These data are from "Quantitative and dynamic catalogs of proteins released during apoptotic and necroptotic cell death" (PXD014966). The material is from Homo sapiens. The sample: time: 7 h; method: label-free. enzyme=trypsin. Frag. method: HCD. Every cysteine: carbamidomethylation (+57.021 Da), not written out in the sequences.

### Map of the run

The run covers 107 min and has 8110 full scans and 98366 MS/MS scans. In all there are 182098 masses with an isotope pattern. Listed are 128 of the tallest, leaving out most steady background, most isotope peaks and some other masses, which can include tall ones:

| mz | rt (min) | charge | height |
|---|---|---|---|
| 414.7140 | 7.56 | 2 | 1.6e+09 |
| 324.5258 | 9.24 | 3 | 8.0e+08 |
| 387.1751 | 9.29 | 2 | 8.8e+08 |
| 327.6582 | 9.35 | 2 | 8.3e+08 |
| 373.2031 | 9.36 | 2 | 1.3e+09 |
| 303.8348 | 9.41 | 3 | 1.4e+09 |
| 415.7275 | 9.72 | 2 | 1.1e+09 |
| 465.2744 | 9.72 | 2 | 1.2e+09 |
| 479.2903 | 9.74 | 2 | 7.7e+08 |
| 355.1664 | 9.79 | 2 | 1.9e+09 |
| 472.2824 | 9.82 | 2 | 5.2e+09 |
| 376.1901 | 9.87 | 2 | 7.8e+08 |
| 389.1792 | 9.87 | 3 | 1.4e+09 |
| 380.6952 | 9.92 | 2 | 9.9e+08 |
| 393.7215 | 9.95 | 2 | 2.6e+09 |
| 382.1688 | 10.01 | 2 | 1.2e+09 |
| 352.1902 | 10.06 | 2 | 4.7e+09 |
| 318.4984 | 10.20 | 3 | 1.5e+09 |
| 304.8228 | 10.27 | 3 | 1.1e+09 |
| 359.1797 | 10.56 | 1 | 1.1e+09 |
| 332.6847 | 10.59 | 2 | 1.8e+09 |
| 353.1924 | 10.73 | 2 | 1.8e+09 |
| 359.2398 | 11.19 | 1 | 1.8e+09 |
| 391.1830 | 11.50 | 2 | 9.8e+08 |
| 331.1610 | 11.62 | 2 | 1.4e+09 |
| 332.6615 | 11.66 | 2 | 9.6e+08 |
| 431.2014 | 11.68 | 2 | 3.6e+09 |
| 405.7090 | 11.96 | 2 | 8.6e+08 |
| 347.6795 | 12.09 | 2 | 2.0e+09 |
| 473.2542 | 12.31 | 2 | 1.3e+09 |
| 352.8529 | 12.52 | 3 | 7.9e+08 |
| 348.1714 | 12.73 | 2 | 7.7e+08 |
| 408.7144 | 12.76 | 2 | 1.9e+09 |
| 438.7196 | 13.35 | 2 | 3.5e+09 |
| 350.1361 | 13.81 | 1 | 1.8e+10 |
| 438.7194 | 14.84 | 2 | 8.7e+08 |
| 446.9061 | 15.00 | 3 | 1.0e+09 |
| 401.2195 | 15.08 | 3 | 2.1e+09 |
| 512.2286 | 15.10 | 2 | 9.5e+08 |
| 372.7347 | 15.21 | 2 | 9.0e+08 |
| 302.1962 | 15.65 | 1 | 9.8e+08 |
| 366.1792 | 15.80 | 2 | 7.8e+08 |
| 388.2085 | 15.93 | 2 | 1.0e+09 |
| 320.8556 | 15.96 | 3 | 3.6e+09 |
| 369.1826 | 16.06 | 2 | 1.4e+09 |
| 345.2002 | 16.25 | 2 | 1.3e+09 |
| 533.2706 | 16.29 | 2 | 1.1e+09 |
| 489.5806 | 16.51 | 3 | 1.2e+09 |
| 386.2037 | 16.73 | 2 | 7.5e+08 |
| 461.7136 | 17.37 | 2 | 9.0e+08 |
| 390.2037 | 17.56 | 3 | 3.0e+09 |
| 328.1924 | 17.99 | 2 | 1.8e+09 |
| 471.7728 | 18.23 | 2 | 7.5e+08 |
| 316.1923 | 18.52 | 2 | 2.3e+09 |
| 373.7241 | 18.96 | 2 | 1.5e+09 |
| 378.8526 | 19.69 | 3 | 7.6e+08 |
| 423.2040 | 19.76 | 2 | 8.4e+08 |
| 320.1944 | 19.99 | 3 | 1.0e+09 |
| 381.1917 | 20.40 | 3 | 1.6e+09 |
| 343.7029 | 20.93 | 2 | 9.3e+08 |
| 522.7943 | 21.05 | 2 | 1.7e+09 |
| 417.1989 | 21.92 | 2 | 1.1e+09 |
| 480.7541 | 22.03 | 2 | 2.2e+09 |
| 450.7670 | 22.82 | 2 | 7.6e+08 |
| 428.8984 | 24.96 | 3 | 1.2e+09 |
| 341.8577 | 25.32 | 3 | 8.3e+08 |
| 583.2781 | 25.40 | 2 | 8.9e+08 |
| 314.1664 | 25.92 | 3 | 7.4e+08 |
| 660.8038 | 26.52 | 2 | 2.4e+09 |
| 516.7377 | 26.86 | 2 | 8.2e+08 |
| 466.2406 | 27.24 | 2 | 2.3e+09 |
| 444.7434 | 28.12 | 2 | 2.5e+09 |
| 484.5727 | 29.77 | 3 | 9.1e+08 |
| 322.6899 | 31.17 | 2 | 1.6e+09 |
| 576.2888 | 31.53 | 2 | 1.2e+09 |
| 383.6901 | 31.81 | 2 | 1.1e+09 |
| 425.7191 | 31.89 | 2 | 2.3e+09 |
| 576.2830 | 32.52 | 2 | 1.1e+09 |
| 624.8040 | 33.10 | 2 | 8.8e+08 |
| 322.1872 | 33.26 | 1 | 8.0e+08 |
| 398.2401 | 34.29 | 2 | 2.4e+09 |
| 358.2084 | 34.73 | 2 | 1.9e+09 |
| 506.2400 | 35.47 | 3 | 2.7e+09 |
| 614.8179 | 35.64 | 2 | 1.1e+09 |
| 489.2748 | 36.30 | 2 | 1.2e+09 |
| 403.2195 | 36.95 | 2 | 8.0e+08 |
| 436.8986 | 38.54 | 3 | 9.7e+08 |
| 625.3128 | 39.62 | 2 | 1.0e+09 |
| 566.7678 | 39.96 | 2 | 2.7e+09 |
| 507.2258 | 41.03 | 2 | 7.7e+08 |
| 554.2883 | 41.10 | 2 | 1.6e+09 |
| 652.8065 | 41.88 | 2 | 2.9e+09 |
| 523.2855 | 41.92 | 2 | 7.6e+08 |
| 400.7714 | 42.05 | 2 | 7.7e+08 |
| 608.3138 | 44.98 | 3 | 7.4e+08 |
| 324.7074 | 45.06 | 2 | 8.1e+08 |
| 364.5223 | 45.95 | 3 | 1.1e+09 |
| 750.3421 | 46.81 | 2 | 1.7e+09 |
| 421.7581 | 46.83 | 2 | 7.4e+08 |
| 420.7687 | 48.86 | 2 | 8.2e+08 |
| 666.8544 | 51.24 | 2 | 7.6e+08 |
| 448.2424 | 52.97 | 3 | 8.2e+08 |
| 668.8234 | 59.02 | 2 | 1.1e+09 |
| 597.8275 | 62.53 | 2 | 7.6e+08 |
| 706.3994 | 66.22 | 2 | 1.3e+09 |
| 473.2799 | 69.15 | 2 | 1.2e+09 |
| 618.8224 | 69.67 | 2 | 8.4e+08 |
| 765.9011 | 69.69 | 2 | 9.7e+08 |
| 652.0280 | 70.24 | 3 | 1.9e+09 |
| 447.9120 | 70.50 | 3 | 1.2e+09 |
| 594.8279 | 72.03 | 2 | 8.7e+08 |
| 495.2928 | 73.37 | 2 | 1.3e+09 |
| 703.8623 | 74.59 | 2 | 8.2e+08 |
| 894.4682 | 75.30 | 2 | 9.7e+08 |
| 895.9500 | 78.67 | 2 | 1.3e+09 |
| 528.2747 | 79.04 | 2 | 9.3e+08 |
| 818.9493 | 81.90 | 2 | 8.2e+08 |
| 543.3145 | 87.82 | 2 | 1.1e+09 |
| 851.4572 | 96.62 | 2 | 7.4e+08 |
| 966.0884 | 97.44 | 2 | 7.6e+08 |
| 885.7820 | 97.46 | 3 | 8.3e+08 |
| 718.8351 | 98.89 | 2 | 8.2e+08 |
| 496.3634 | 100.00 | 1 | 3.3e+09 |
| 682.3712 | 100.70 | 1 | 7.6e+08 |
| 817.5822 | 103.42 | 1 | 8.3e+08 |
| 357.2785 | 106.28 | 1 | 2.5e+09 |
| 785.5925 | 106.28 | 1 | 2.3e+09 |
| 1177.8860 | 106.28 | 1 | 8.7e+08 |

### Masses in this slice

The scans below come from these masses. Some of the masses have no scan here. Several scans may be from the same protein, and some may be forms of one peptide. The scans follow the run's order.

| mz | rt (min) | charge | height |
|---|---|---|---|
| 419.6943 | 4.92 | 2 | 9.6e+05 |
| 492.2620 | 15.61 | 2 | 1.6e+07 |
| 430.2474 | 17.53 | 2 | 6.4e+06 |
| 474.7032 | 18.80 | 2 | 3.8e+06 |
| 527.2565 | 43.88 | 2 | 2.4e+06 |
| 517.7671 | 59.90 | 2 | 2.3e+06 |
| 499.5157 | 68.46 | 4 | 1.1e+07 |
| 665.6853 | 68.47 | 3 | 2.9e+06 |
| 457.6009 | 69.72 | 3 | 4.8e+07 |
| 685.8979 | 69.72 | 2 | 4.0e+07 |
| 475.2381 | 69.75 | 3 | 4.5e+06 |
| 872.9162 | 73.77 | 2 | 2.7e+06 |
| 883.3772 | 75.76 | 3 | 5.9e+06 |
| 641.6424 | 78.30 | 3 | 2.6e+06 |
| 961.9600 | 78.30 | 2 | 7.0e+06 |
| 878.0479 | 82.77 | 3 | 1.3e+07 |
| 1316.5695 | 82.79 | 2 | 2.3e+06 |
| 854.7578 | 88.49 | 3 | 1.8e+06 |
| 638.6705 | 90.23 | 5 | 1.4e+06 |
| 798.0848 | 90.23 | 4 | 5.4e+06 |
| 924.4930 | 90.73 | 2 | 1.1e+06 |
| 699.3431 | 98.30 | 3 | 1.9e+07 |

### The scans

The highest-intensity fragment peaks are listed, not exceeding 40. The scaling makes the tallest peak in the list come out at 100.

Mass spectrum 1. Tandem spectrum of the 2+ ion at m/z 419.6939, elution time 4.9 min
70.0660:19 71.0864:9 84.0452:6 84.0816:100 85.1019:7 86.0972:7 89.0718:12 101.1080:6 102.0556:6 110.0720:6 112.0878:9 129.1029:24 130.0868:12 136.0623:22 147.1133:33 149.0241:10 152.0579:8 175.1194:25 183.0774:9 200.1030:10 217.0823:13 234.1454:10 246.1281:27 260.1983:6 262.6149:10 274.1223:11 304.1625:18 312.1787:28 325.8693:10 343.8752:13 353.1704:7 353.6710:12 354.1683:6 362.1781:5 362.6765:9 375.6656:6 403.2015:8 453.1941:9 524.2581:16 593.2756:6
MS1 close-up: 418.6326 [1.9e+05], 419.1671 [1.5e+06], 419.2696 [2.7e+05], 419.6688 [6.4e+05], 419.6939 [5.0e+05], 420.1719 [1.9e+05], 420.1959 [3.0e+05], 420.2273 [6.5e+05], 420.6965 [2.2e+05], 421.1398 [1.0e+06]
Plausible peptides: {"AQDPDHR": 0.90}
Fragment assignments: immonium P at 70.0660, immonium Q-NH3 at 84.0452, immonium H at 110.0720, immonium R-NH3 at 112.0878, y1 at 175.1194, b2-NH3 at 183.0774, b2 at 200.1030, y2 at 312.1787, y6-NH3²⁺ at 375.6656, y4 at 524.2581

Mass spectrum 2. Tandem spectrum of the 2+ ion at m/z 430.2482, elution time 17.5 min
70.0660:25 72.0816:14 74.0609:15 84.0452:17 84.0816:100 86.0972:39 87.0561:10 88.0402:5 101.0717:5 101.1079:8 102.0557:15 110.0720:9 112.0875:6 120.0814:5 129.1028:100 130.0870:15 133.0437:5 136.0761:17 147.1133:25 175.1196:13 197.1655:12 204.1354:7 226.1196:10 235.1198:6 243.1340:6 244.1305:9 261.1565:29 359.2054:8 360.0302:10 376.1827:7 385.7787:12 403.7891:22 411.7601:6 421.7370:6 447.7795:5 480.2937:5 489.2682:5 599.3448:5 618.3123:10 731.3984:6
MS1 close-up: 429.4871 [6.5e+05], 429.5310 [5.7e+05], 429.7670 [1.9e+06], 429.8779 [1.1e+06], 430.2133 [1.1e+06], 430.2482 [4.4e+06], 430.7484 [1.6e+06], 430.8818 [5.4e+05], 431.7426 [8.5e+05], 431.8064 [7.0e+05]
Plausible peptides: {"KIEIDNK": 0.60, "KLIEDNK": 0.35}
More than one sequence is compatible with the scan.
Fragment assignments, assuming the first: immonium E-H2O at 84.0452, immonium K-NH3 at 84.0816, immonium L/I at 86.0972, immonium N at 87.0561, immonium D at 88.0402, a1 at 101.1079, immonium E at 102.0557, y1-H2O at 129.1028, y1-NH3 at 130.0870, y1 at 147.1133, y2-NH3 at 244.1305, y2 at 261.1565, y3 at 376.1827, prec-NH3²⁺ at 421.7370, y4 at 489.2682, b5 at 599.3448, y5 at 618.3123, y6 at 731.3984

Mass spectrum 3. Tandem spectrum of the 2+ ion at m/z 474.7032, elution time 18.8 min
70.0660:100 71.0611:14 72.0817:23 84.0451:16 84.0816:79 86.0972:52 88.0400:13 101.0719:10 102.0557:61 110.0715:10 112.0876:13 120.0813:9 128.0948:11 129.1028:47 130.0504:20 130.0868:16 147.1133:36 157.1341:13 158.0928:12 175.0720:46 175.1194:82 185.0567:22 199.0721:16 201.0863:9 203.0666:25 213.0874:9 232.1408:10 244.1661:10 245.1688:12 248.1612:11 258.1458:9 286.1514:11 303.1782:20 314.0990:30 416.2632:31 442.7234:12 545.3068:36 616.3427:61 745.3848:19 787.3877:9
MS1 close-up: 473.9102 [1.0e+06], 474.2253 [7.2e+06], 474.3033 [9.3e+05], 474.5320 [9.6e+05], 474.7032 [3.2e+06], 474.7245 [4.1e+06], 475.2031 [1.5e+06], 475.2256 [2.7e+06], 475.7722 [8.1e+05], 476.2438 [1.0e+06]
Plausible peptides: no reliable match

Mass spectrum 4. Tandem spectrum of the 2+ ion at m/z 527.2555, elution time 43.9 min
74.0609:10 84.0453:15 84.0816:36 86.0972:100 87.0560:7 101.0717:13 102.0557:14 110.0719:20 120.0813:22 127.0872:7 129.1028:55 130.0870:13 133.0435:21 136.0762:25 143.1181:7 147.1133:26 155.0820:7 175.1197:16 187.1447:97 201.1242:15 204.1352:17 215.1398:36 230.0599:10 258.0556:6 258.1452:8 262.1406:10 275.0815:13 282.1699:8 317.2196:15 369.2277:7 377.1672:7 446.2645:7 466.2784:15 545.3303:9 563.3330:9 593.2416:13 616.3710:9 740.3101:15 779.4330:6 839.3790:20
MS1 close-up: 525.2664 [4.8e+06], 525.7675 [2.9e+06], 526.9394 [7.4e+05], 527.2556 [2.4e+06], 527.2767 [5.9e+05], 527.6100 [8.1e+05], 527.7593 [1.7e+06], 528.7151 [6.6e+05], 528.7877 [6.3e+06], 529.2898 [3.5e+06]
Plausible peptides: {"TIVFSEDDK": 0.90}
Fragment assignments: a1 at 74.0609, immonium E-H2O at 84.0453, immonium K-NH3 at 84.0816, immonium L/I at 86.0972, immonium E at 102.0557, immonium F at 120.0813, y1-H2O at 129.1028, y1-NH3 at 130.0870, y1 at 147.1133, a2 at 187.1447, b2 at 215.1398, y2 at 262.1406, y3 at 377.1672, y5 at 593.2416, y6 at 740.3101, y7 at 839.3790

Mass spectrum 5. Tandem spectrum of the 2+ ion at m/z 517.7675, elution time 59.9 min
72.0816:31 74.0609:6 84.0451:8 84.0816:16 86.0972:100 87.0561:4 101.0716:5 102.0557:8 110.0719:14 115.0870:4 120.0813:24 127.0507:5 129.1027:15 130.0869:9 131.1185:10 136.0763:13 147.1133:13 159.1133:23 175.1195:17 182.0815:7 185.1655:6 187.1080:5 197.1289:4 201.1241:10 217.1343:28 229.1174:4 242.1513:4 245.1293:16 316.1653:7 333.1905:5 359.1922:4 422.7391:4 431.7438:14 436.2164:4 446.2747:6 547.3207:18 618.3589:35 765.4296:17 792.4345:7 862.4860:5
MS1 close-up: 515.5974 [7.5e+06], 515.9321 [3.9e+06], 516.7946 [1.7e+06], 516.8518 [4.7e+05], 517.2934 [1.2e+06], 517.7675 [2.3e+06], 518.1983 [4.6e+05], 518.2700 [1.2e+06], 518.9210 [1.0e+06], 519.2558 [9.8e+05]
Plausible peptides: {"GDPFATLSAR": 0.99}
Fragment assignments: immonium T at 74.0609, immonium L/I at 86.0972, immonium F at 120.0813, y1 at 175.1195, int LS at 201.1241, int PF-CO at 217.1343, int PF at 245.1293, y3-NH3 at 316.1653, y3 at 333.1905, y8-H2O²⁺ at 422.7391, y8²⁺ at 431.7438, y4 at 446.2747, y5 at 547.3207, y6 at 618.3589, y7 at 765.4296, y8 at 862.4860

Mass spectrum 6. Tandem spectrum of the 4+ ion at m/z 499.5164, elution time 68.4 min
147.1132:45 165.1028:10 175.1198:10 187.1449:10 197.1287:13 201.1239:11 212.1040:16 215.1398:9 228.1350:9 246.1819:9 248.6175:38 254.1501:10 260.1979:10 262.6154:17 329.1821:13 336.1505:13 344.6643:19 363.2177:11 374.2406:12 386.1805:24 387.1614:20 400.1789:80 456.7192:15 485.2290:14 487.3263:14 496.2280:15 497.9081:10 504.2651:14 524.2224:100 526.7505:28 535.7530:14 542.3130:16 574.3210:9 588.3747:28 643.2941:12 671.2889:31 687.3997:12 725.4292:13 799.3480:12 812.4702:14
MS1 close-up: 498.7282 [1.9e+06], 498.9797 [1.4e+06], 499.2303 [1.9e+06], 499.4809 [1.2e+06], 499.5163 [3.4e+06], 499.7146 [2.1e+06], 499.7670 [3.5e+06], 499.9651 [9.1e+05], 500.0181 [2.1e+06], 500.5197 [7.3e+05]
Plausible peptides: {"DRDHFQLGTLSHTLNIK": 0.99}
Fragment assignments: y1 at 147.1132, int TL-CO at 187.1449, int TL-H2O at 197.1287, int LS at 201.1239, int TL at 215.1398, int LN at 228.1350, y2 at 260.1979, b4²⁺ at 262.6154, int TLN at 329.1821, b5²⁺ at 336.1505, y6²⁺ at 363.2177, y3 at 374.2406, b3 at 387.1614, b6²⁺ at 400.1789, b7²⁺ at 456.7192, b8²⁺ at 485.2290, y4 at 487.3263, a4 at 496.2280, b4 at 524.2224, b9-H2O²⁺ at 526.7505, b9²⁺ at 535.7530, y10²⁺ at 542.3130, y5 at 588.3747, a5 at 643.2941, b5 at 671.2889, y6 at 725.4292, b6 at 799.3480, y7 at 812.4702

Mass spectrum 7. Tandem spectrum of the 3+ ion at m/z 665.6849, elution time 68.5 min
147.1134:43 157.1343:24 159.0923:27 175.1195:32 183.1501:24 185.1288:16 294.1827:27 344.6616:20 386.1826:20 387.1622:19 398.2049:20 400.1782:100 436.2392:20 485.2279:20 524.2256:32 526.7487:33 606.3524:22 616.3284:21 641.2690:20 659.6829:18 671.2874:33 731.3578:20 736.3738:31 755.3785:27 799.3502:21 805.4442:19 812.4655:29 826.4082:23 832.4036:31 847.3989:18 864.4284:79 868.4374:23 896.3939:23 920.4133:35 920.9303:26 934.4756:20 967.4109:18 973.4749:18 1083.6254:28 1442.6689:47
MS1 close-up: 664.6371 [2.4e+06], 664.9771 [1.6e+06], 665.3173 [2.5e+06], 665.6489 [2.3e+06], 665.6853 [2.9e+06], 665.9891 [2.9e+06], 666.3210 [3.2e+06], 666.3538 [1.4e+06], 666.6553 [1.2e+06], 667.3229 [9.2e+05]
The same neutral mass as scan 6, in a different charge state and at about the same time. Recurring here: scan 6's b3, b4, b5, b6, b6²⁺, b8²⁺, y1 and y7.
Plausible peptides: {"DRDHFQLGTLSHTLNIK": 0.99}
Fragment assignments: y1 at 147.1134, b3 at 387.1622, b6²⁺ at 400.1782, b8²⁺ at 485.2279, b4 at 524.2256, b9-H2O²⁺ at 526.7487, prec-H2O³⁺ at 659.6829, b5 at 671.2874, b6 at 799.3502, y7 at 812.4655, b15²⁺ at 868.4374, y10 at 1083.6254

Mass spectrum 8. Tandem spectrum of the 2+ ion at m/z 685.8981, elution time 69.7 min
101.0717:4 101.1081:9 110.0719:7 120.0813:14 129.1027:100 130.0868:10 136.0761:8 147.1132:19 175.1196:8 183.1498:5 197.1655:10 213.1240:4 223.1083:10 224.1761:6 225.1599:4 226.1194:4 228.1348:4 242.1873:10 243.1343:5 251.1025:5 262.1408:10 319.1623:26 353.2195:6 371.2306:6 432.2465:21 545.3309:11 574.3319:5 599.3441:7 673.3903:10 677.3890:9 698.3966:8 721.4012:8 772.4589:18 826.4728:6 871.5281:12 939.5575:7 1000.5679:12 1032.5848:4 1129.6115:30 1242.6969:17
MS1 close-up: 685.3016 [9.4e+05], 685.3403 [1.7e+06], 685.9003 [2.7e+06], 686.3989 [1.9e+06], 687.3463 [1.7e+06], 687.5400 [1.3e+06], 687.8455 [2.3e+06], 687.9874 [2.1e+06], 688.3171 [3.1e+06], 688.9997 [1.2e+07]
Plausible peptides: {"KLEEVVQILGDK": 0.99}
Fragment assignments: immonium Q at 101.0717, a1 at 101.1081, y1-H2O at 129.1027, y1-NH3 at 130.0868, y1 at 147.1132, b2-H2O at 224.1761, b2-NH3 at 225.1599, int VQ at 228.1348, b2 at 242.1873, int LE at 243.1343, y2 at 262.1408, y3 at 319.1623, b3-H2O at 353.2195, b3 at 371.2306, y4 at 432.2465, y5 at 545.3309, b5 at 599.3441, y6 at 673.3903, prec-NH3²⁺ at 677.3890, y7 at 772.4589, b7 at 826.4728, y8 at 871.5281, b8 at 939.5575, y9 at 1000.5679, y10 at 1129.6115, y11 at 1242.6969

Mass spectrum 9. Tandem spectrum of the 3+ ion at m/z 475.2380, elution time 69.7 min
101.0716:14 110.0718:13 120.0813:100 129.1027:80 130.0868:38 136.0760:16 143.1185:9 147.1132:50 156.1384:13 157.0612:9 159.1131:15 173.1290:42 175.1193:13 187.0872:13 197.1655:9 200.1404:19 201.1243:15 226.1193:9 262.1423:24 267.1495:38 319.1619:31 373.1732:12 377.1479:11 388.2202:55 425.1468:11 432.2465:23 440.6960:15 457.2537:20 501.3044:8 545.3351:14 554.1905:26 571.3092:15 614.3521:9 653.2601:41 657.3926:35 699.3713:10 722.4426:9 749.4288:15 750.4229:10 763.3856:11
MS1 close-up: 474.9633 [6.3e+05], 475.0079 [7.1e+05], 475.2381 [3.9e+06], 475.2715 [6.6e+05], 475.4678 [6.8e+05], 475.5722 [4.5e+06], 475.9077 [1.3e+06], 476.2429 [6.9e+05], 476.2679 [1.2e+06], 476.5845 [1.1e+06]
Plausible peptides: {"KLEEVVQILGDK plus an iron(III) ion in place of three protons (+52.911 Da), site not determined": 0.40, "none of these": 0.60}
Fragment assignments: immonium Q at 101.0716, y1-H2O at 129.1027, y1-NH3 at 130.0868, y1 at 147.1132, y2 at 262.1423, y3 at 319.1619, y4 at 432.2465, y5 at 545.3351

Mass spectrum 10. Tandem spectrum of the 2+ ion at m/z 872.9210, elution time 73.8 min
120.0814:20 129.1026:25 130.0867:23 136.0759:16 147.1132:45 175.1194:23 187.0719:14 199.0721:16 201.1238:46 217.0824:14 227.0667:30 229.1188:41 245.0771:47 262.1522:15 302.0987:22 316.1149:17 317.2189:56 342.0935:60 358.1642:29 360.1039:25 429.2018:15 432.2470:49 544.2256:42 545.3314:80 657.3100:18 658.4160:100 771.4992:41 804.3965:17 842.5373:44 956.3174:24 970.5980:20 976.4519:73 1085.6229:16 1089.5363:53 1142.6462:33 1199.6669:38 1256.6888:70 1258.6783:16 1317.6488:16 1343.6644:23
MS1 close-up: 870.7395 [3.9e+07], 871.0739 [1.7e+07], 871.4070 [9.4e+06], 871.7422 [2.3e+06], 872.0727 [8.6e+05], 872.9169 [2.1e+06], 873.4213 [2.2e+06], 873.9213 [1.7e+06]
Plausible peptides: {"EDDEGGGDQAIILDGIK": 0.90}
Fragment assignments: y1-H2O at 129.1026, y1-NH3 at 130.0867, y1 at 147.1132, int EG at 187.0719, int LD-CO at 201.1238, a2 at 217.0824, b2-H2O at 227.0667, int LD at 229.1188, b2 at 245.0771, int DEG at 302.0987, y3 at 317.2189, b3-H2O at 342.0935, b3 at 360.1039, y4 at 432.2470, y5 at 545.3314, y6 at 658.4160, y7 at 771.4992, y8 at 842.5373, b10-H2O at 956.3174, y9 at 970.5980, y10 at 1085.6229, y11 at 1142.6462, y12 at 1199.6669, y13 at 1256.6888

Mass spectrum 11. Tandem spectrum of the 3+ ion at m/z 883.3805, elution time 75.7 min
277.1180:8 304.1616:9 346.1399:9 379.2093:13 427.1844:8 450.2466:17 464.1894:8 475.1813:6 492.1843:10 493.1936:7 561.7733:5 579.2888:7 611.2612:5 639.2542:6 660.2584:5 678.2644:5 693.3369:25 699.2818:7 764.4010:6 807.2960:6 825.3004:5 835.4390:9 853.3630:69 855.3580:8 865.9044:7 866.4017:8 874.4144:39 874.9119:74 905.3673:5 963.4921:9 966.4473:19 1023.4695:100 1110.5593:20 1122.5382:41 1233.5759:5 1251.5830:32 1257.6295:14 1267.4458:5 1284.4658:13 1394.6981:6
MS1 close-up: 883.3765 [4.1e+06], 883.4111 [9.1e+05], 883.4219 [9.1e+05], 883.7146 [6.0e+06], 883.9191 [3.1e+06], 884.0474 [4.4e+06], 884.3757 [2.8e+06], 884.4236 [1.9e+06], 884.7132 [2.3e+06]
Plausible peptides: {"ESFEGQM(ox)TEDNIEVGICNEAGFR": 0.99}
Fragment assignments: int FE at 277.1180, b3-H2O at 346.1399, y3 at 379.2093, y7²⁺ at 427.1844, y4 at 450.2466, b4-H2O at 475.1813, b4 at 493.1936, y10²⁺ at 561.7733, y5 at 579.2888, b6-H2O at 660.2584, y6 at 693.3369, b7-H2O at 807.2960, y7 at 853.3630, y8 at 966.4473, y9 at 1023.4695, y10 at 1122.5382, y11-H2O at 1233.5759, y11 at 1251.5830, b11-NH3 at 1267.4458, b11 at 1284.4658

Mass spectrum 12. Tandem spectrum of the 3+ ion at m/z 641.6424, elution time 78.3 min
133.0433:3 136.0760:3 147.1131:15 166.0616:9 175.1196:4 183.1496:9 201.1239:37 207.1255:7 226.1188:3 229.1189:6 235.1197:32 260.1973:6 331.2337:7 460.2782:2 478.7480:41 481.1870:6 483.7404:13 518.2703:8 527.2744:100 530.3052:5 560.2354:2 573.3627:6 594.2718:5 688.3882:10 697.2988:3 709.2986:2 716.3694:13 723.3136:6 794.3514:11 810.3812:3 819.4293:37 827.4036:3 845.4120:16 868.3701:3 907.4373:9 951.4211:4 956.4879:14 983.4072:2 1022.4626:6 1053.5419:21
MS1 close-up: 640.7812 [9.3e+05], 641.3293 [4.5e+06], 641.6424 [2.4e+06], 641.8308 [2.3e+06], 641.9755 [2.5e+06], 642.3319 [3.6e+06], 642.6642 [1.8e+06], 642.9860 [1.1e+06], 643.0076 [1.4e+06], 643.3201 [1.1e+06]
Plausible peptides: {"FSIQTMCPIEGEGNIAR": 0.90}
Fragment assignments: immonium C(cam) at 133.0433, y1 at 175.1196, y5 at 530.3052, y7 at 716.3694, y8-H2O at 827.4036, y8 at 845.4120, b7 at 868.3701

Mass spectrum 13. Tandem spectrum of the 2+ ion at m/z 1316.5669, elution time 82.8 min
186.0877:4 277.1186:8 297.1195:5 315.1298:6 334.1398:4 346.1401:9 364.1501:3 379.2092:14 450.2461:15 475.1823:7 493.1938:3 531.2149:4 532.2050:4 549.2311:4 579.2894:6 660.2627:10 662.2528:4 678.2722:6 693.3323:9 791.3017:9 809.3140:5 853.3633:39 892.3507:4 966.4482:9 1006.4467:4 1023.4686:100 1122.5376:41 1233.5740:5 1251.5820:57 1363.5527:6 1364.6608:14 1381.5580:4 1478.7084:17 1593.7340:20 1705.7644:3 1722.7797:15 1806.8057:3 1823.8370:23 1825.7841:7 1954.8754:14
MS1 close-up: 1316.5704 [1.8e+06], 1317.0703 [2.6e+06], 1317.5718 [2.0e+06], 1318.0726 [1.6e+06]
Against scan 11, this peptide measures about 16.00 Da lighter. The peaks in common include scan 11's y4, y5, y6, y7, y8, y9, y10 and y11.
Plausible peptides: {"ESFEGQMTEDNIEVGICNEAGFR": 0.99}
Fragment assignments: int GQ at 186.0877, int FE at 277.1186, int EGQ-H2O at 297.1195, int EGQ at 315.1298, int FEG at 334.1398, b3-H2O at 346.1401, b3 at 364.1501, y3 at 379.2092, y4 at 450.2461, b4-H2O at 475.1823, b4 at 493.1938, b5-H2O at 532.2050, y5 at 579.2894, b6-H2O at 660.2627, b6 at 678.2722, y6 at 693.3323, b7-H2O at 791.3017, b7 at 809.3140, y7 at 853.3633, b8-H2O at 892.3507, y8 at 966.4482, y9-NH3 at 1006.4467, y9 at 1023.4686, y10 at 1122.5376, y11-H2O at 1233.5740, y11 at 1251.5820, b12-H2O at 1363.5527, y12 at 1364.6608, b12 at 1381.5580, y13 at 1478.7084, y14 at 1593.7340, y15-NH3 at 1705.7644, y15 at 1722.7797, y16-NH3 at 1806.8057, y16 at 1823.8370, y17 at 1954.8754

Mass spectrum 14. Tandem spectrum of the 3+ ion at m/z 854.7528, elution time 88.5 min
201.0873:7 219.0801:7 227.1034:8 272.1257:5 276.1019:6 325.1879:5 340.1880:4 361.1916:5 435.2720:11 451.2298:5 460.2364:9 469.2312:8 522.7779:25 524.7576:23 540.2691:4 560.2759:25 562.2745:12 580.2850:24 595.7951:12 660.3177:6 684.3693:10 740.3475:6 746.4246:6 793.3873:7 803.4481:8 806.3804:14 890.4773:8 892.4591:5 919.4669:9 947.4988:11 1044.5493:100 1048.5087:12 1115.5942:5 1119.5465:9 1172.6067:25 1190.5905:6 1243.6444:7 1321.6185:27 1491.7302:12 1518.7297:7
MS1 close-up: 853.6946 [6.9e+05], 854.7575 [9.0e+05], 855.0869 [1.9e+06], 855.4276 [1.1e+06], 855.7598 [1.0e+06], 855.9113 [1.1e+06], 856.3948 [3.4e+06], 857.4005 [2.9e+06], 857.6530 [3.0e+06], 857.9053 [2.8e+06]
Plausible peptides: {"HQNSLPELEAAEAGAPGSGPVDLFR": 0.90}
Fragment assignments: int EA at 201.0873, int PE at 227.1034, int EAA at 272.1257, y5²⁺ at 325.1879, int LPE at 340.1880, y3 at 435.2720, b8-H2O²⁺ at 451.2298, b8²⁺ at 460.2364, int PELE at 469.2312, y10²⁺ at 522.7779, b9²⁺ at 524.7576, int PELEA at 540.2691, b10²⁺ at 560.2759, b5-H2O at 562.2745, b5 at 580.2850, b11²⁺ at 595.7951, b12²⁺ at 660.3177, y6 at 746.4246, y7 at 803.4481, b7 at 806.3804, y8 at 890.4773, b8 at 919.4669, y9 at 947.4988, y10 at 1044.5493, b9 at 1048.5087, y11 at 1115.5942, b10 at 1119.5465, y12 at 1172.6067, b11 at 1190.5905, y13 at 1243.6444, b15 at 1518.7297

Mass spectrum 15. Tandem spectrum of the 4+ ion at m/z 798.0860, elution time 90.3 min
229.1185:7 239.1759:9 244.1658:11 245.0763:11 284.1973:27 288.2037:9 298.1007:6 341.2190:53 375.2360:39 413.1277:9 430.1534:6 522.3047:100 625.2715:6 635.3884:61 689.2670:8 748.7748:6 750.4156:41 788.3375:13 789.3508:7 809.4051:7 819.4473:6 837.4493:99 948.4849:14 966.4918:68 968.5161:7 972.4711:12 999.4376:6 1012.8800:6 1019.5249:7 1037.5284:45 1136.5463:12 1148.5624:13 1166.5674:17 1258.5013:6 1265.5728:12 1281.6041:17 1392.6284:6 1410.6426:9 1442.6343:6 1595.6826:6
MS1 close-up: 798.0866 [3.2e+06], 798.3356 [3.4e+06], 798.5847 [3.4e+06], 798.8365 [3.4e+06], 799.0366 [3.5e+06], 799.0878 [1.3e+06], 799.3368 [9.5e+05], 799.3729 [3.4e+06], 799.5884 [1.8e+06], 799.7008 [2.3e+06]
Plausible peptides: {"ALVLDCHYPEDEVGQEDEAESDIFSIR and an iron(III) ion in place of three protons (+52.911 Da), position not fixed by the fragments": 0.90}
Fragment assignments: int LD at 229.1185, int DE at 245.0763, b3 at 284.1973, y2 at 288.2037, y3 at 375.2360, int DCH at 413.1277, y4 at 522.3047, y5 at 635.3884, y6 at 750.4156, b7 at 809.4051, y7 at 837.4493, y8-H2O at 948.4849, y8 at 966.4918, b8 at 972.4711, y9-H2O at 1019.5249, y9 at 1037.5284, y10-H2O at 1148.5624, y10 at 1166.5674, y11 at 1281.6041, y12-H2O at 1392.6284, y12 at 1410.6426

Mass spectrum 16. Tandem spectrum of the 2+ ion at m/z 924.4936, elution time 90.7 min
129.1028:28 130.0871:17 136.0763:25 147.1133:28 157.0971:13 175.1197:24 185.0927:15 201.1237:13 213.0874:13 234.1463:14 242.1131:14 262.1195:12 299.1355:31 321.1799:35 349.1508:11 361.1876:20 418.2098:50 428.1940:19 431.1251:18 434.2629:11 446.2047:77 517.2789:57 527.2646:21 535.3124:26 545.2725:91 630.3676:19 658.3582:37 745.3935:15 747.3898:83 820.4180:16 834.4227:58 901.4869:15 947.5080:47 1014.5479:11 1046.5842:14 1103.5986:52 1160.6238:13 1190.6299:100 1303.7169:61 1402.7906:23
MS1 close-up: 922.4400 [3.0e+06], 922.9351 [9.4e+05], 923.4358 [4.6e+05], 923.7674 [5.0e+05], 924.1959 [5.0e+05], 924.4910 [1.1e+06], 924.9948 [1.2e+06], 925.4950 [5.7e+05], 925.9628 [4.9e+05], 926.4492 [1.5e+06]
Plausible peptides: {"PSGGFVISGVLSPDTISSK": 0.99}
Fragment assignments: y1-H2O at 129.1028, y1-NH3 at 130.0871, y1 at 147.1133, a2 at 157.0971, b2 at 185.0927, int IS at 201.1237, int PD at 213.0874, y2 at 234.1463, b3 at 242.1131, int GGF at 262.1195, b4 at 299.1355, y3 at 321.1799, int SGGF at 349.1508, int GGFV at 361.1876, a5 at 418.2098, b5-H2O at 428.1940, y4 at 434.2629, b5 at 446.2047, a6 at 517.2789, b6-H2O at 527.2646, y5 at 535.3124, b6 at 545.2725, a7 at 630.3676, b7 at 658.3582, b8 at 745.3935, y7 at 747.3898, y8 at 834.4227, b10 at 901.4869, y9 at 947.5080, y10 at 1046.5842, y11 at 1103.5986, y12 at 1190.6299, y13 at 1303.7169, y14 at 1402.7906

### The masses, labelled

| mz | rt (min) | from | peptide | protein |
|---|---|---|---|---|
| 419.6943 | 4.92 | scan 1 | AQDPDHR | CERT1 |
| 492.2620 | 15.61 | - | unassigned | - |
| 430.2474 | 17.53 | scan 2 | KIEIDNK (uncertain) | CENPC, if the peptide is right |
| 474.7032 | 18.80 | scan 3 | unassigned | - |
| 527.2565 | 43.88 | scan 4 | TIVFSEDDK | KNL1 |
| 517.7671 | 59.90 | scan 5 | GDPFATLSAR | SCYL1 |
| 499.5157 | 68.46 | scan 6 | DRDHFQLGTLSHTLNIK | AP3B1 |
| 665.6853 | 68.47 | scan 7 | DRDHFQLGTLSHTLNIK | AP3B1 |
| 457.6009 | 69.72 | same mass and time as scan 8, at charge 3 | KLEEVVQILGDK | ITPA |
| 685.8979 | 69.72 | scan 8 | KLEEVVQILGDK | ITPA |
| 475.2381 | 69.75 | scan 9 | KLEEVVQILGDK plus an iron(III) ion in place of three protons (+52.911 Da), site not determined (only a guess) | ITPA, if the peptide is right |
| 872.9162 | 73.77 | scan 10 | EDDEGGGDQAIILDGIK | EXOSC9 |
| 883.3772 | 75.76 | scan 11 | ESFEGQM(ox)TEDNIEVGICNEAGFR | PSMA2 |
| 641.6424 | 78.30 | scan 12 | FSIQTMCPIEGEGNIAR | AIMP2 |
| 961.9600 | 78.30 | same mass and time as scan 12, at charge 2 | FSIQTMCPIEGEGNIAR | AIMP2 |
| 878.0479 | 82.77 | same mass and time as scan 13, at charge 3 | ESFEGQMTEDNIEVGICNEAGFR | PSMA2 |
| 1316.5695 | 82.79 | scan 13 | ESFEGQMTEDNIEVGICNEAGFR | PSMA2 |
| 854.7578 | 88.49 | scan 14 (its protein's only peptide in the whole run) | HQNSLPELEAAEAGAPGSGPVDLFR | LENG1 (rests on one peptide) |
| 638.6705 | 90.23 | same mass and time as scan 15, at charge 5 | ALVLDCHYPEDEVGQEDEAESDIFSIR with an iron(III) ion in place of three protons (+52.911 Da); the site is not settled | C1QBP |
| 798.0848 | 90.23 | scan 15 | ALVLDCHYPEDEVGQEDEAESDIFSIR and an iron(III) ion in place of three protons (+52.911 Da), position not fixed by the fragments | C1QBP |
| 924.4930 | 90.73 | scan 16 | PSGGFVISGVLSPDTISSK | CENPC |
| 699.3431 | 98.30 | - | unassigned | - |